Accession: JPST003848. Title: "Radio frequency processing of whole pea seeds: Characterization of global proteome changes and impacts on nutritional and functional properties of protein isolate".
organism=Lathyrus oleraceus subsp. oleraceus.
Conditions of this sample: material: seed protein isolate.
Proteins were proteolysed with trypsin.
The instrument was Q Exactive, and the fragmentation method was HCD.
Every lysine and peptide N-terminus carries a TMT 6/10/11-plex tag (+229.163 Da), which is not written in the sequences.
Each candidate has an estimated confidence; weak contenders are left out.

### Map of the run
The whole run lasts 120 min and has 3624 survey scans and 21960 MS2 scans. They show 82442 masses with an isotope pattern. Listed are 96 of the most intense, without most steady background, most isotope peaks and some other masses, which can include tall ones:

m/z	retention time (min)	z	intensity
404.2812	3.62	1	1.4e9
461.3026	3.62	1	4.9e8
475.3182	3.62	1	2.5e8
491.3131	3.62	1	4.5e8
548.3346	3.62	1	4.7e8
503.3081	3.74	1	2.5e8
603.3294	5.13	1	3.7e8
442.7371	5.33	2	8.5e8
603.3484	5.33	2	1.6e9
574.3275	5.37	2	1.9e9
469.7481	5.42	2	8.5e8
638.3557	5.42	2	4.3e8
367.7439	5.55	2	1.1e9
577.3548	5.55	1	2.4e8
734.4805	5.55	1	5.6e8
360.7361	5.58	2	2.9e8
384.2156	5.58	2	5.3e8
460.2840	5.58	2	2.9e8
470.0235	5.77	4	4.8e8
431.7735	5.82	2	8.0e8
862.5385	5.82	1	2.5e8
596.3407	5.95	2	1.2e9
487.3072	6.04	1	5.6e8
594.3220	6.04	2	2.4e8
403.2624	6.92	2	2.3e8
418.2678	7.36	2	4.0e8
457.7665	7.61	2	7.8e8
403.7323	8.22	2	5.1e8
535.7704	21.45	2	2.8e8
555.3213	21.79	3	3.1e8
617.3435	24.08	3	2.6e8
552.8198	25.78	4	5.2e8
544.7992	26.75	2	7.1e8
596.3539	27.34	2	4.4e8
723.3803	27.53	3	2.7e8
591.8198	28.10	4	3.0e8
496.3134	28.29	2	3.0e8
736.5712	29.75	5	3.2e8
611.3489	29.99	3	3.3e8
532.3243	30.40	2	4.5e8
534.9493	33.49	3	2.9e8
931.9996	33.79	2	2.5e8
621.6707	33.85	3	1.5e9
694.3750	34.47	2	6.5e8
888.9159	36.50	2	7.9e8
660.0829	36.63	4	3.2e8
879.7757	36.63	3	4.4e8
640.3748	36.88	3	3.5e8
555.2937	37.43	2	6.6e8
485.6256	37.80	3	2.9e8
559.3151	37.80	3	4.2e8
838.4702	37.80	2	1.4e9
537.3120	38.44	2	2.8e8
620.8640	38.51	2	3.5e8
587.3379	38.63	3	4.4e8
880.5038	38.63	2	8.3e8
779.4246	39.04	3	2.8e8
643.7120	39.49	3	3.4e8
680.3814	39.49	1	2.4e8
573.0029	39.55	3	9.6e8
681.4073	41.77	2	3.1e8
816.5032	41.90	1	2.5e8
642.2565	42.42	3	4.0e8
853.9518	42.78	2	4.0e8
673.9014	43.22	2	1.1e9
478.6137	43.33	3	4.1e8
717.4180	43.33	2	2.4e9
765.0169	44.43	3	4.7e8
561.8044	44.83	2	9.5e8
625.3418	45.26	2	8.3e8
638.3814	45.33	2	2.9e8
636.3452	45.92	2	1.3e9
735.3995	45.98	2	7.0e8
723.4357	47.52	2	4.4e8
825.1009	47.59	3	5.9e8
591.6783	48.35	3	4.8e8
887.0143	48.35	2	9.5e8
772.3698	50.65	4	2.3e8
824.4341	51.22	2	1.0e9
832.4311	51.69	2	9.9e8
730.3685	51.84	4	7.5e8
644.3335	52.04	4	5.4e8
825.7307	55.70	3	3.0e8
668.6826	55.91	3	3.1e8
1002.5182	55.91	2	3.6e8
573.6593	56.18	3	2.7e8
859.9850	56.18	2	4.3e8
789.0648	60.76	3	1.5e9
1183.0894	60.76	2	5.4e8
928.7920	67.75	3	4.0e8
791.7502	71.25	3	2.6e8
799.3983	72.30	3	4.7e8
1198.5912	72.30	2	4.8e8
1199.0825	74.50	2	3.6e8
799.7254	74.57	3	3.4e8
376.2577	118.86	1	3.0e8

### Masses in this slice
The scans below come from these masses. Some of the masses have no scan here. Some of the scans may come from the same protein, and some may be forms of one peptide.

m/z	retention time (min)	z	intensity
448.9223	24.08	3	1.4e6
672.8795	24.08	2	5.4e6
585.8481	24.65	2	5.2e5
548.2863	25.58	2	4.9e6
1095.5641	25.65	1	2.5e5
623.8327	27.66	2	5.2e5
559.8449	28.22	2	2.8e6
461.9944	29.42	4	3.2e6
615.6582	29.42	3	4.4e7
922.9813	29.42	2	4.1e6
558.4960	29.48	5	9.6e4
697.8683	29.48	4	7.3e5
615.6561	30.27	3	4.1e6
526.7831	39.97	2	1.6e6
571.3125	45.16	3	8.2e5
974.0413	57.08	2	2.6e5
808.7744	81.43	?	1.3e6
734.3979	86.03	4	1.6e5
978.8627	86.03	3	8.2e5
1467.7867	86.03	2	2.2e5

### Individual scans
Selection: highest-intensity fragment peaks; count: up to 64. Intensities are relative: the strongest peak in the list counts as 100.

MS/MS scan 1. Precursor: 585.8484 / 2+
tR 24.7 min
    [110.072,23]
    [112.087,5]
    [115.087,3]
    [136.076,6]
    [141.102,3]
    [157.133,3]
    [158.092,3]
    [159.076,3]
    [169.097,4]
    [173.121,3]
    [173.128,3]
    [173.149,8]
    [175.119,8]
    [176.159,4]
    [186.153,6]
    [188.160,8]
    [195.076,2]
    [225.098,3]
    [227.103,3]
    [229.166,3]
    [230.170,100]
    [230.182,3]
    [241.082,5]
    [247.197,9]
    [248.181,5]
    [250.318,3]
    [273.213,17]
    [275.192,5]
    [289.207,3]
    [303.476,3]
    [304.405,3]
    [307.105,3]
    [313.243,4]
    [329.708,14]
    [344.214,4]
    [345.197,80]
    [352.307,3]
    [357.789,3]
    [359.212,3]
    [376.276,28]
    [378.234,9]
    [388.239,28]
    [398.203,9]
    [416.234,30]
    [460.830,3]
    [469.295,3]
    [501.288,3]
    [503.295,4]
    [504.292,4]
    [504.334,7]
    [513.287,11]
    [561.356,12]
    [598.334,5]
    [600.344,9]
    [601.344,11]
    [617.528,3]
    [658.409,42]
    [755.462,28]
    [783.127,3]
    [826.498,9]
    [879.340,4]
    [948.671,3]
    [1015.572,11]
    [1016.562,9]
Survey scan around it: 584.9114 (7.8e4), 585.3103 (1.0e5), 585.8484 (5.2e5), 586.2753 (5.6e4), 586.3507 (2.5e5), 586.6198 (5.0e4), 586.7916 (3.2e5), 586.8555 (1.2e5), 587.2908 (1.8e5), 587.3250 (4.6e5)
Best hit: DAPPGQK
Confidence in the match: confident
Ions assigned: y1 = 376.276 | y2 = 504.334 | y3 = 561.356 | y4 = 658.409 | y4^2 = 329.708 | y5 = 755.462 | y5^2 = 378.234 | y6 = 826.498 | b1 = 345.197 | b2 = 416.234 | b3 = 513.287 | a2 = 388.239 | internal-AP-28 = 141.102 | internal-AP = 169.097 | tag ion = 230.170

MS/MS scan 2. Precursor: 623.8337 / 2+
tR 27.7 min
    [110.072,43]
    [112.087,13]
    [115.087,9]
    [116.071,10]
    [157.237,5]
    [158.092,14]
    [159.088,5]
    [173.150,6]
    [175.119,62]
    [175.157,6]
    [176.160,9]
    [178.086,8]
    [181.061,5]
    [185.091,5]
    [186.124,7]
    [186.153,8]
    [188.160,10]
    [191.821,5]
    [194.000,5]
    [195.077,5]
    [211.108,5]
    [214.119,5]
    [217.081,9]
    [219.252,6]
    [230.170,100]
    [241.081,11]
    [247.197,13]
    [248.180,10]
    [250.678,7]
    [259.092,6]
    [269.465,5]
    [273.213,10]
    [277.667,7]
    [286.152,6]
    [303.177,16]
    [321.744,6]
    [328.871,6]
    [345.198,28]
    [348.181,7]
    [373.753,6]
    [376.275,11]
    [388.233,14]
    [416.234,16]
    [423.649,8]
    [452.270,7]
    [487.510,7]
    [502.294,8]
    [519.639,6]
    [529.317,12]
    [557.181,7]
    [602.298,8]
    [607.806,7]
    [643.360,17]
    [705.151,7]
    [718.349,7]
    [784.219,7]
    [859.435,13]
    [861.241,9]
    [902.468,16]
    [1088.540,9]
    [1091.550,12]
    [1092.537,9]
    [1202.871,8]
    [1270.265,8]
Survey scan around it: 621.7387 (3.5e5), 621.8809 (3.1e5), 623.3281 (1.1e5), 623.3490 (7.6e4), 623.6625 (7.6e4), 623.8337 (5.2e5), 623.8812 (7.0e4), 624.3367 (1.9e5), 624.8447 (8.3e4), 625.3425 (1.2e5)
Best hit: DALNSENVR
Confidence in the match: leaning
Ions assigned: y1 = 175.119 | y3 = 388.233 | y6 = 718.349 | y8 = 902.468 | b1 = 345.198 | b2 = 416.234 | b3 = 529.317 | b4 = 643.360 | b6 = 859.435 | y1-17 = 158.092 | imm R-17 = 112.087 | tag ion = 230.170

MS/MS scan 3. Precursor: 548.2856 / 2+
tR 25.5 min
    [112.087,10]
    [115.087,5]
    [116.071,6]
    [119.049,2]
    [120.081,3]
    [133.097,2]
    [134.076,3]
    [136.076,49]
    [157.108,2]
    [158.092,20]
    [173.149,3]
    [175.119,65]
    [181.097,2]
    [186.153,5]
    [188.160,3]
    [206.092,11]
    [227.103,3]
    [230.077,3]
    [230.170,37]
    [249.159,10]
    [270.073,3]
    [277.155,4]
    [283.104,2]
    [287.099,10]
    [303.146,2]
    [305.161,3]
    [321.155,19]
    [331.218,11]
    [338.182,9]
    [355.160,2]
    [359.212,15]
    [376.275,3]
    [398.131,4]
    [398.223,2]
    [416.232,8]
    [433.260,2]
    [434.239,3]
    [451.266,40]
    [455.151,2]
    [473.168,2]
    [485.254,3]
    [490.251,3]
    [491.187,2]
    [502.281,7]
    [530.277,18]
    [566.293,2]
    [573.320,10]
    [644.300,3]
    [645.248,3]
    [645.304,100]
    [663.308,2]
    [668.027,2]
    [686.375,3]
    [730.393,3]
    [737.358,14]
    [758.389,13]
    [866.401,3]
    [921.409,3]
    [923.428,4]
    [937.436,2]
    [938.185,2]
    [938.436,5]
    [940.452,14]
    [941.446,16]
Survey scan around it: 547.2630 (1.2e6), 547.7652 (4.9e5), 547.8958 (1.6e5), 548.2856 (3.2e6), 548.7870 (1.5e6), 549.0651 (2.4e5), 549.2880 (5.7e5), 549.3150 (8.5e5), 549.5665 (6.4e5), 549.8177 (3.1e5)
Best hit: EGNDLYR
Confidence in the match: confident
Ions assigned: y1 = 175.119 | y2 = 338.182 | y3 = 451.266 | y4 = 566.293 | y6 = 737.358 | b1 = 359.212 | b2 = 416.232 | b3 = 530.277 | b4 = 645.304 | b5 = 758.389 | y1-18 = 157.108 | y1-17 = 158.092 | y2-17 = 321.155 | y3-17 = 434.239 | y5-17 = 663.308 | b2-18 = 398.223 | a1 = 331.218 | a3 = 502.281 | a5 = 730.393 | internal-ND = 230.077 | internal-LY-28 = 249.159 | internal-LY = 277.155 | internal-GND = 287.099 | imm R-17 = 112.087 | imm Y = 136.076 | tag ion = 230.170

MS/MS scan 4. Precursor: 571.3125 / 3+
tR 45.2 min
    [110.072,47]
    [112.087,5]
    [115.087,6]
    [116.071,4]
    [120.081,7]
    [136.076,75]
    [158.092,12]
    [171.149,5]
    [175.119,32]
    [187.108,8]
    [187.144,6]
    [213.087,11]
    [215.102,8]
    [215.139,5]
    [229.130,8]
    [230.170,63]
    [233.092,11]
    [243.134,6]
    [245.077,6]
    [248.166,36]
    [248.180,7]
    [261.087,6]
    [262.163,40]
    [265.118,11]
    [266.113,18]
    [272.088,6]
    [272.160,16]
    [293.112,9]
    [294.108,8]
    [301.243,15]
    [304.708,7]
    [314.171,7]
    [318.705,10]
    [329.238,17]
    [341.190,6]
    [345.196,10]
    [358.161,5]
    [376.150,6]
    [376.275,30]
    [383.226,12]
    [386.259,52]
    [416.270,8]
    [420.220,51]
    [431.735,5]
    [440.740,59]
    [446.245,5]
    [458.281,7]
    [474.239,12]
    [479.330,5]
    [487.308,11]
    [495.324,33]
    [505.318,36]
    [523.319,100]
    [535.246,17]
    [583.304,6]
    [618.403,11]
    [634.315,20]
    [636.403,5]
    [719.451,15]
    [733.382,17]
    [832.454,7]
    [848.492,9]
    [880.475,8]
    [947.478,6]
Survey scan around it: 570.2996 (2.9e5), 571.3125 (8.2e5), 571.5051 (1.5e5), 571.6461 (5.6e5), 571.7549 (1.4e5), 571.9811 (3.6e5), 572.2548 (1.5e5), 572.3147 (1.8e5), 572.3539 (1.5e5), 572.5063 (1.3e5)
Best hit: VGHIEDVVVDSSAR
Confidence in the match: confident
Ions assigned: y1 = 175.119 | y4 = 420.220 | y5 = 535.246 | y6 = 634.315 | y7 = 733.382 | y8 = 832.454 | y9 = 947.478 | y9^2 = 474.239 | b1 = 329.238 | b2 = 386.259 | b3 = 523.319 | b3^2 = 262.163 | b4 = 636.403 | b4^2 = 318.705 | b5^2 = 383.226 | b6 = 880.475 | b6^2 = 440.740 | y1-17 = 158.092 | y2-17 = 229.130 | b6-18^2 = 431.735 | a1 = 301.243 | a3 = 495.324 | internal-DV-28 = 187.108 | internal-DV = 215.102 | internal-IE-28 = 215.139 | internal-IE = 243.134 | internal-ED = 245.077 | internal-DVV = 314.171 | internal-IED = 358.161 | imm H = 110.072 | imm R-17 = 112.087 | tag ion = 230.170

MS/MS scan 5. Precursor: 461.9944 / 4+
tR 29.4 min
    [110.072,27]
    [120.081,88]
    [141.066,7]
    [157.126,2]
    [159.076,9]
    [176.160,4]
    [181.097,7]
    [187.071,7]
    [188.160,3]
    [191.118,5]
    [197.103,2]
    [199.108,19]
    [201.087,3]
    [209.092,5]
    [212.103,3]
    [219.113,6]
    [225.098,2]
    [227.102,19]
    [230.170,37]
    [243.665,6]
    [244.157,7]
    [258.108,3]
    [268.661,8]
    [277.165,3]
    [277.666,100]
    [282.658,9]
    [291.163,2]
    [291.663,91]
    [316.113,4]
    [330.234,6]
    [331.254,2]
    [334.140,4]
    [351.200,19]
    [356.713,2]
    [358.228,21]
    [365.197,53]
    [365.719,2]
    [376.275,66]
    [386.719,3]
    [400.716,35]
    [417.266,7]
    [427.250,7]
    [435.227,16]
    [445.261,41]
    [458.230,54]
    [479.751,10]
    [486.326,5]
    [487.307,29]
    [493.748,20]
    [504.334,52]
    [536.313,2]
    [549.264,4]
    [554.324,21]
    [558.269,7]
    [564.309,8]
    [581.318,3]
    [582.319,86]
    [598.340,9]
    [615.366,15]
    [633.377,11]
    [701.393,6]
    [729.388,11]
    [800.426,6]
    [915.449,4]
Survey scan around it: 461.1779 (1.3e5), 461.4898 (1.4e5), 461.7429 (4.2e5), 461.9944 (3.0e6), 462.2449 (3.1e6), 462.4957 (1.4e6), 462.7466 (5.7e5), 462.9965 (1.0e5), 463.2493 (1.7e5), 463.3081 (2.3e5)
Best hit: QSHFAN[+0.9840]AEPEQK
Confidence in the match: confident
Ions assigned: y1 = 376.275 | y2 = 504.334 | y3 = 633.377 | y4^2 = 365.719 | b1 = 358.228 | b2 = 445.261 | b3 = 582.319 | b3^2 = 291.663 | b4 = 729.388 | b4^2 = 365.197 | b5 = 800.426 | b5^2 = 400.716 | b6 = 915.449 | b6^2 = 458.230 | b7^2 = 493.748 | b8^2 = 558.269 | y2-18 = 486.326 | y2-17 = 487.307 | y2-17^2 = 244.157 | y3-18 = 615.366 | y4-18^2 = 356.713 | b2-18 = 427.250 | b3-18 = 564.309 | b3-18^2 = 282.658 | b8-18^2 = 549.264 | a1 = 330.234 | a2 = 417.266 | a3 = 554.324 | a4 = 701.393 | internal-AN[+0.9840]-28 = 159.076 | internal-AN[+0.9840] = 187.071 | internal-FA-28 = 191.118 | internal-SH-28 = 197.103 | internal-EP-28 = 199.108 | internal-AE = 201.087 | internal-EP-18 = 209.092 | internal-FA = 219.113 | internal-SH = 225.098 | internal-EP = 227.102 | internal-EQ = 258.108 | internal-N[+0.9840]AE = 316.113 | internal-FAN[+0.9840] = 334.140 | imm H = 110.072 | imm F = 120.081 | tag ion = 230.170

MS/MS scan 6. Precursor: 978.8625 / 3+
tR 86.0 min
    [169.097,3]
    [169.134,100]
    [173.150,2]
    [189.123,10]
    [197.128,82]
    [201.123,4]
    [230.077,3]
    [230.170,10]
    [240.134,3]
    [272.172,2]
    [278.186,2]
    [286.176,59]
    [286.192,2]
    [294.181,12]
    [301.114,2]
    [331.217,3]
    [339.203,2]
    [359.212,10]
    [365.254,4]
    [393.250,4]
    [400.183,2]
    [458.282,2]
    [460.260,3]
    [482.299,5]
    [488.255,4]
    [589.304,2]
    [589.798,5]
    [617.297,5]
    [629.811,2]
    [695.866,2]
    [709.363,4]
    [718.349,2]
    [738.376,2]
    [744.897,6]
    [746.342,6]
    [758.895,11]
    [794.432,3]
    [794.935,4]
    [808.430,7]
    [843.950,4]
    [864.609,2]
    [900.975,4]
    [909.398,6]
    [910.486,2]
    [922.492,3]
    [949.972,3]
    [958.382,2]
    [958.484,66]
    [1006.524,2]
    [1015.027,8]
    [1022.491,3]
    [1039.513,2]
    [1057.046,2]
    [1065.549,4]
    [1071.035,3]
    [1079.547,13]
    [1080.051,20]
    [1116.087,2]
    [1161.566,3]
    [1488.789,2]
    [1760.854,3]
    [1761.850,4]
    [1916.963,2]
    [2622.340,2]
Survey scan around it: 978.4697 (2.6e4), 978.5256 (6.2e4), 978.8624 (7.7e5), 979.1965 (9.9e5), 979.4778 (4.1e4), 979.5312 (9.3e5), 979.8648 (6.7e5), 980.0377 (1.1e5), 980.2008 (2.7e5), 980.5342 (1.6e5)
Best hit: EEEEYIRPAAVVANDIEVPVPVPVA
Confidence in the match: confident
Ions assigned: y2 = 189.123 | y3 = 286.176 | y5 = 482.299 | b1 = 359.212 | b2 = 488.255 | b3 = 617.297 | b4 = 746.342 | b5 = 909.398 | b6 = 1022.491 | b7^2 = 589.798 | b10^2 = 709.363 | b11^2 = 758.895 | b12^2 = 808.430 | b13^2 = 843.950 | b14^2 = 900.975 | b15^2 = 958.484 | b16^2 = 1015.027 | b17^2 = 1079.547 | b7-17 = 1161.566 | b8-17^2 = 629.811 | b15-17^2 = 949.972 | b17-17^2 = 1071.035 | a1 = 331.217 | a2 = 460.260 | a3 = 589.304 | a4 = 718.349 | internal-PA = 169.097 | internal-VP-28 = 169.134 | internal-VP = 197.128 | internal-ND = 230.077 | internal-PAA = 240.134 | internal-PVP = 294.181 | internal-AND = 301.114 | internal-PAAV = 339.203 | internal-VPVP = 393.250 | internal-VAND = 400.183 | tag ion = 230.170 | b17^2 isotope = 1080.051

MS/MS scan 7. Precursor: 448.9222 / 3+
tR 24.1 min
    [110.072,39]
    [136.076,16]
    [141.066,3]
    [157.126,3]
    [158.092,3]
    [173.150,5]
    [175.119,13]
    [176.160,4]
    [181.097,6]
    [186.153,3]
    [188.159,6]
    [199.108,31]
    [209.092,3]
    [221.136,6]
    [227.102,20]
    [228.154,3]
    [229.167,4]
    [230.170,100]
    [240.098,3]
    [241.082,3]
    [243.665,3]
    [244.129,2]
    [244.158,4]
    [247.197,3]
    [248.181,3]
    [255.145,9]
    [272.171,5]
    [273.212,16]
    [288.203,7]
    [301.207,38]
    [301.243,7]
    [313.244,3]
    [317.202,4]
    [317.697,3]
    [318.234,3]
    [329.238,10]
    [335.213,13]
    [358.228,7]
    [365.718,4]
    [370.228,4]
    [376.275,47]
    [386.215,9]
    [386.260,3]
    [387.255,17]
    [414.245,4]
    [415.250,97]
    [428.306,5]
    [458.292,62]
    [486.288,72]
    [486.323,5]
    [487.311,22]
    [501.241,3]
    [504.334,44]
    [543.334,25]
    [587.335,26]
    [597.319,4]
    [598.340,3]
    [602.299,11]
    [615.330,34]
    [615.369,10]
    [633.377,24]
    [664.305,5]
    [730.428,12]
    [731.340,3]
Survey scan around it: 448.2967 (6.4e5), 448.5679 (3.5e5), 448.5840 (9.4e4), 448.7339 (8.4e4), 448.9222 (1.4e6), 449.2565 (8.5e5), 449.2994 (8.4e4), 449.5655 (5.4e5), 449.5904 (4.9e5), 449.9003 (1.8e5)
Compared with scan 5, this peptide measures about 500.20 Da lighter. Recurring here: that scan's y1, y2, y3 and y4^2. Moved by the same mass: that scan's b6 to 415.250 (b2 here).
Best hit: ANAEPEQK
Confidence in the match: confident
Ions assigned: y1 = 376.275 | y2 = 504.334 | y3 = 633.377 | y4 = 730.428 | y4^2 = 365.718 | b1 = 301.207 | b2 = 415.250 | b3 = 486.288 | b4 = 615.330 | y2-18 = 486.323 | y2-17 = 487.311 | y2-17^2 = 244.158 | y3-18 = 615.369 | b4-18 = 597.319 | a1 = 273.212 | a2 = 387.255 | a3 = 458.292 | a4 = 587.335 | internal-EP-28 = 199.108 | internal-EP-18 = 209.092 | internal-EP = 227.102 | tag ion = 230.170

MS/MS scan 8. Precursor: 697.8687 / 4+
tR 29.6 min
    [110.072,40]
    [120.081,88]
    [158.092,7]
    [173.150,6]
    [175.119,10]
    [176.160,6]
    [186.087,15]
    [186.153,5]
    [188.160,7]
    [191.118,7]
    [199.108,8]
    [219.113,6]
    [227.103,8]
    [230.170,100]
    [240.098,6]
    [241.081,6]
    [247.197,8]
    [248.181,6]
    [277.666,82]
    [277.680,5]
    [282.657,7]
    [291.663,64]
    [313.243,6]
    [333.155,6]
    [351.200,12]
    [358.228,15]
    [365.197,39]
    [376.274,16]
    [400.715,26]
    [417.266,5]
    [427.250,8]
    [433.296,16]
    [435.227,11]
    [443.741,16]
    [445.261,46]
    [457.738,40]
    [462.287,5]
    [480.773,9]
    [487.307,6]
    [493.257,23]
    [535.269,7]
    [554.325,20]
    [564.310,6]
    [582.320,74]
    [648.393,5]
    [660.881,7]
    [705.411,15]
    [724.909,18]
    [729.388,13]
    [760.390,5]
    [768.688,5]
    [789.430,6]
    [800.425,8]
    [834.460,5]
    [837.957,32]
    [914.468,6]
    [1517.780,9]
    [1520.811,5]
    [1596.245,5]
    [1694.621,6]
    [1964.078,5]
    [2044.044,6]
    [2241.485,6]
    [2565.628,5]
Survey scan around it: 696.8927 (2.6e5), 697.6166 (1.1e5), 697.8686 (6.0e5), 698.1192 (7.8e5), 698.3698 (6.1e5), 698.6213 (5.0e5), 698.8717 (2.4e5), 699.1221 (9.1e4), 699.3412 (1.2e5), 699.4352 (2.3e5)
Compared with scan 5, this peptide measures about 943.50 Da heavier. The peaks in common include that scan's b2, b3, b3^2, b4, b4^2, b5, b5^2 and y1.
Best hit: QSHFANAEPEQKEQ[+0.9840]GSQGK
Confidence in the match: fairly confident
Ions assigned: y1 = 376.274 | y2 = 433.296 | y4 = 648.393 | y5 = 705.411 | y6 = 834.460 | y8^2 = 660.881 | y9^2 = 724.909 | y10^2 = 789.430 | y11^2 = 837.957 | b1 = 358.228 | b2 = 445.261 | b3 = 582.320 | b3^2 = 291.663 | b4 = 729.388 | b4^2 = 365.197 | b5 = 800.425 | b5^2 = 400.715 | b6 = 914.468 | b6^2 = 457.738 | b7^2 = 493.257 | b2-18 = 427.250 | b3-18 = 564.310 | b3-18^2 = 282.657 | a2 = 417.266 | a3 = 554.325 | internal-AN-28 = 158.092 | internal-AN = 186.087 | internal-FA-28 = 191.118 | internal-EP-28 = 199.108 | internal-FA = 219.113 | internal-EP = 227.103 | internal-FAN = 333.155 | internal-KE = 487.307 | imm H = 110.072 | imm F = 120.081 | tag ion = 230.170

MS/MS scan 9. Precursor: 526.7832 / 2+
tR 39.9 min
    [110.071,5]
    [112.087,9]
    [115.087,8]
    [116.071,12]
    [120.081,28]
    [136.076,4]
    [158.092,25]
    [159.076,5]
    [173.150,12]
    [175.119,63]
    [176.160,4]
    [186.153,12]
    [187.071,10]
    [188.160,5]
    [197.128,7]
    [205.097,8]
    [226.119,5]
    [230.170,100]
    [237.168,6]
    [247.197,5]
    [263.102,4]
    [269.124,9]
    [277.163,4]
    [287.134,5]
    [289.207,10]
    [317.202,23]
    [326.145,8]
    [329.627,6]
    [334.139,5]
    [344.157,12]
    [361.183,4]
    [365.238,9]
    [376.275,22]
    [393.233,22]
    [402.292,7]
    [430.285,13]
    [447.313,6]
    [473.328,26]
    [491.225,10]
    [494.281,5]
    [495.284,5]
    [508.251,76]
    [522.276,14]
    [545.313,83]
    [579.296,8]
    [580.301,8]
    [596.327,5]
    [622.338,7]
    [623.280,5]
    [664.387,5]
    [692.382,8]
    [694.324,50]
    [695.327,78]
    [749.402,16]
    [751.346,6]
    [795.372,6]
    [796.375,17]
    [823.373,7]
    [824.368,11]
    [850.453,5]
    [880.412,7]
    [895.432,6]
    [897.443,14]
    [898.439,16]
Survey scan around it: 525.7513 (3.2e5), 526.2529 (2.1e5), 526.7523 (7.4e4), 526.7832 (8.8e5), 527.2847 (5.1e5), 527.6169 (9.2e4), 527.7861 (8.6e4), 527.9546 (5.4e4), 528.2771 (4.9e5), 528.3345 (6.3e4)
Best hit: SLDFGER
Confidence in the match: confident
Ions assigned: y1 = 175.119 | y3 = 361.183 | y4 = 508.251 | y5 = 623.280 | b1 = 317.202 | b2 = 430.285 | b3 = 545.313 | b4 = 692.382 | b5 = 749.402 | y1-17 = 158.092 | y2-17 = 287.134 | y3-17 = 344.157 | y4-17 = 491.225 | a1 = 289.207 | a2 = 402.292 | a4 = 664.387 | internal-FGE = 334.139 | imm R-17 = 112.087 | imm F = 120.081 | tag ion = 230.170

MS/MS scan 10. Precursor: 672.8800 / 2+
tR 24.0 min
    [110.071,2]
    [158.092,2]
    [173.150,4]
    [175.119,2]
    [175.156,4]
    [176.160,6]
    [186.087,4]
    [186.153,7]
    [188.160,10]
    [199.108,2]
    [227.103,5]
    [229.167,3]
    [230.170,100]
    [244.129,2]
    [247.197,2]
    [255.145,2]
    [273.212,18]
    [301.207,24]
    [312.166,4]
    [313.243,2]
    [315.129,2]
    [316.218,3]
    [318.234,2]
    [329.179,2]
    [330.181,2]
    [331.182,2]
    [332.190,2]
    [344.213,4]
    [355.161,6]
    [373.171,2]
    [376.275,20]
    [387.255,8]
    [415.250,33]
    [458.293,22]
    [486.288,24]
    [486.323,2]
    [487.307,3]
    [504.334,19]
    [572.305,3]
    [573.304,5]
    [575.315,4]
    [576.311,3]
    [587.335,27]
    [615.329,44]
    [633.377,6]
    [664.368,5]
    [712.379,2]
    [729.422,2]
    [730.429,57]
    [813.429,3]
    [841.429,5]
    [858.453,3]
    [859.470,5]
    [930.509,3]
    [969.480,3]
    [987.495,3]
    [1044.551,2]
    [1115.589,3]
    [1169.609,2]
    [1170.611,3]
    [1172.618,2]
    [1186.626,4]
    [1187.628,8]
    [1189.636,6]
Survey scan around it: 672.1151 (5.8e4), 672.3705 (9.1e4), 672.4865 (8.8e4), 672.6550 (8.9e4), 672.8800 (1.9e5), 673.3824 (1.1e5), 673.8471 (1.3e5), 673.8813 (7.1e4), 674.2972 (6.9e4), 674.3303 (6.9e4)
The same neutral mass as scan 7, in a different charge state and at about the same time. The peaks in common include that scan's b1, b2, b3, b4, y1, y2, y3 and y4.
Best hit: ANAEPEQK
Confidence in the match: confident
Ions assigned: y1 = 376.275 | y2 = 504.334 | y3 = 633.377 | y4 = 730.429 | y5 = 859.470 | y6 = 930.509 | y7 = 1044.551 | b1 = 301.207 | b2 = 415.250 | b3 = 486.288 | b4 = 615.329 | b5 = 712.379 | b6 = 841.429 | b7 = 969.480 | y2-18 = 486.323 | y2-17 = 487.307 | a1 = 273.212 | a2 = 387.255 | a3 = 458.293 | a4 = 587.335 | a6 = 813.429 | prec-17^2 = 664.368 | internal-NA-28 = 158.092 | internal-NA = 186.087 | internal-EP-28 = 199.108 | internal-EP = 227.103 | internal-NAE = 315.129 | internal-PEQ = 355.161 | tag ion = 230.170

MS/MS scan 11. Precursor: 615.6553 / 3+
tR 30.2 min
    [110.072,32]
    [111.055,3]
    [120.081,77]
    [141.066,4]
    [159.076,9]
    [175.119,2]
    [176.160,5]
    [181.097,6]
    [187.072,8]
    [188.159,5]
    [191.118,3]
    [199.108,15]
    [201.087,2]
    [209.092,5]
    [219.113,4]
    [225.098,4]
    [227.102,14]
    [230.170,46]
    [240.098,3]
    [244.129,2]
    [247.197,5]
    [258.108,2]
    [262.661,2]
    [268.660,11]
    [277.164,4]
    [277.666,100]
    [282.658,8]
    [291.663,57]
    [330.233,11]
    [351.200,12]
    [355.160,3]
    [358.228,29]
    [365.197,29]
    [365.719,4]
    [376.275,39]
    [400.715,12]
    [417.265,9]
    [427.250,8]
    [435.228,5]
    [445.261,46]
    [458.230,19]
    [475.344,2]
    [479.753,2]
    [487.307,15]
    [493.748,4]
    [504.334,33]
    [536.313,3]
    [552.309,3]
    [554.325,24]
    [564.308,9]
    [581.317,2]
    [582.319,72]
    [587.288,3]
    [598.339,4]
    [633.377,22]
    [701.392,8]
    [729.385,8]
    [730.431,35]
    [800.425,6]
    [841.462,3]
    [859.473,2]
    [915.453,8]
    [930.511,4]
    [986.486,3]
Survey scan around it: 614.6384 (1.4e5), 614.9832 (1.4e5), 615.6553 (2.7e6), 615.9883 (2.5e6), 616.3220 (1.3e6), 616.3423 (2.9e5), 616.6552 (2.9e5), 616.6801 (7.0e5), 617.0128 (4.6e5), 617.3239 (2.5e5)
The same neutral mass as scan 5, in a different charge state. Recurring here: that scan's b5^2, b6, b6^2, b7^2, y1, y2, y3 and y4^2.
Best hit: QSHFAN[+0.9840]AEPEQK
Confidence in the match: confident
Ions assigned: y1 = 376.275 | y2 = 504.334 | y3 = 633.377 | y4 = 730.431 | y4^2 = 365.719 | y5 = 859.473 | y6 = 930.511 | b1 = 358.228 | b2 = 445.261 | b3 = 582.319 | b3^2 = 291.663 | b4 = 729.385 | b4^2 = 365.197 | b5 = 800.425 | b5^2 = 400.715 | b6 = 915.453 | b6^2 = 458.230 | b7 = 986.486 | b7^2 = 493.748 | y2-17 = 487.307 | y5-18 = 841.462 | b2-18 = 427.250 | b3-18 = 564.308 | b3-18^2 = 282.658 | a1 = 330.233 | a2 = 417.265 | a3 = 554.325 | a4 = 701.392 | internal-AN[+0.9840]-28 = 159.076 | internal-AN[+0.9840] = 187.072 | internal-FA-28 = 191.118 | internal-EP-28 = 199.108 | internal-AE = 201.087 | internal-EP-18 = 209.092 | internal-FA = 219.113 | internal-SH = 225.098 | internal-EP = 227.102 | internal-EQ-18 = 240.098 | internal-EQ = 258.108 | internal-PEQ = 355.160 | imm H = 110.072 | imm F = 120.081 | tag ion = 230.170

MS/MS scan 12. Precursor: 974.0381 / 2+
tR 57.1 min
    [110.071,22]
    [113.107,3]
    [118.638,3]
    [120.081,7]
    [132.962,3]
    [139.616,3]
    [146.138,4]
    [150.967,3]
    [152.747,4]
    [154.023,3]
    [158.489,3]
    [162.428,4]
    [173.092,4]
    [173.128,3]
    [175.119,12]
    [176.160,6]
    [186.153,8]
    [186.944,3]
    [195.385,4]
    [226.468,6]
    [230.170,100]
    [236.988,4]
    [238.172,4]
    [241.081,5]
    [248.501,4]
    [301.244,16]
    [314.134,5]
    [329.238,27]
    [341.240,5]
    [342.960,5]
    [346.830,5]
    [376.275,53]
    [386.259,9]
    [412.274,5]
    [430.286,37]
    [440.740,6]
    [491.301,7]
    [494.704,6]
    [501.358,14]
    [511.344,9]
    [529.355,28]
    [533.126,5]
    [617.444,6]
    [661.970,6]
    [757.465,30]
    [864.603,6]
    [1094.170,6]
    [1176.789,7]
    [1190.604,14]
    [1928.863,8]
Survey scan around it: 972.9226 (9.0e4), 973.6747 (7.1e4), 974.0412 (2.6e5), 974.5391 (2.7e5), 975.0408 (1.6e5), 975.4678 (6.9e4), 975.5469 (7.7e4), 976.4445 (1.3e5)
Best hit: VTVIDPTADESVDK
Confidence in the match: leaning
Ions assigned: y1 = 376.275 | y2 = 491.301 | y9 = 1190.604 | b1 = 329.238 | b2 = 430.286 | b3 = 529.355 | b5 = 757.465 | b2-18 = 412.274 | b3-18 = 511.344 | a1 = 301.244 | a3 = 501.358 | internal-TA = 173.092 | internal-DPT = 314.134 | tag ion = 230.170

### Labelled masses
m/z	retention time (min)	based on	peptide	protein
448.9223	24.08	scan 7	ANAEPEQK	cvc
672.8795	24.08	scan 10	ANAEPEQK	cvc
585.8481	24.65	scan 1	DAPPGQK	60S ribosomal protein L8-3 (A0A9D4XWB9)
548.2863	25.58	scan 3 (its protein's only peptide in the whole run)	EGNDLYR	ATP synthase subunit beta (A0A9D4WEE2) (rests on one peptide)
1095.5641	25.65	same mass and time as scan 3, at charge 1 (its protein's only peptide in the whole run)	EGNDLYR	ATP synthase subunit beta (A0A9D4WEE2) (rests on one peptide)
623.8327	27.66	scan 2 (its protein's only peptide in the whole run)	DALNSENVR (uncertain)	TOG domain-containing protein (A0A9D4VYD5), if the peptide is right (rests on one peptide)
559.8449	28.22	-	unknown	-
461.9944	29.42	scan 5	QSHFAN[+0.9840]AEPEQK	cvc
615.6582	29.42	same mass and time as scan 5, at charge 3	QSHFAN[+0.9840]AEPEQK	cvc
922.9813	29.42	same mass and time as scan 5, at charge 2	QSHFAN[+0.9840]AEPEQK	cvc
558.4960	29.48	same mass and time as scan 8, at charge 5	QSHFANAEPEQKEQ[+0.9840]GSQGK	cvc
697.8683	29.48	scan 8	QSHFANAEPEQKEQ[+0.9840]GSQGK	cvc
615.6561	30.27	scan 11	QSHFAN[+0.9840]AEPEQK	cvc
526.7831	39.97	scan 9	SLDFGER	60S ribosomal protein L8-3 (A0A9D4XWB9)
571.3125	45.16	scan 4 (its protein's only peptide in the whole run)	VGHIEDVVVDSSAR	Glucosamine 6-phosphate N-acetyltransferase (A0A9D5B071) (rests on one peptide)
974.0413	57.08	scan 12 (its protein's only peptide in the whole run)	VTVIDPTADESVDK (uncertain)	Eukaryotic translation initiation factor 2 subunit beta (A0A9D4YE15), if the peptide is right (rests on one peptide)
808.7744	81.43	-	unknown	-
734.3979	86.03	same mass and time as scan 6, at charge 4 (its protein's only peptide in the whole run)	EEEEYIRPAAVVANDIEVPVPVPVA	40S ribosomal protein S3-3, variant 2 (A0A9D4W8Y6) (rests on one peptide)
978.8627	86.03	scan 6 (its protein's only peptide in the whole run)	EEEEYIRPAAVVANDIEVPVPVPVA	40S ribosomal protein S3-3, variant 2 (A0A9D4W8Y6) (rests on one peptide)
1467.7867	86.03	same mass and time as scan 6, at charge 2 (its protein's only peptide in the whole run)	EEEEYIRPAAVVANDIEVPVPVPVA	40S ribosomal protein S3-3, variant 2 (A0A9D4W8Y6) (rests on one peptide)

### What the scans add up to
- Scans 1 and 9: 2 peptides of 60S ribosomal protein L8-3 (KIW84_033644, A0A9D4XWB9). These scans cover residues 31-37 and 228-234 of its 259 residues.
- Scans 5, 7, 8, 10 and 11: 3 peptides of Convicilin (cvc, Q9M3X6). These scans cover residues 583-601 of its 613 residues.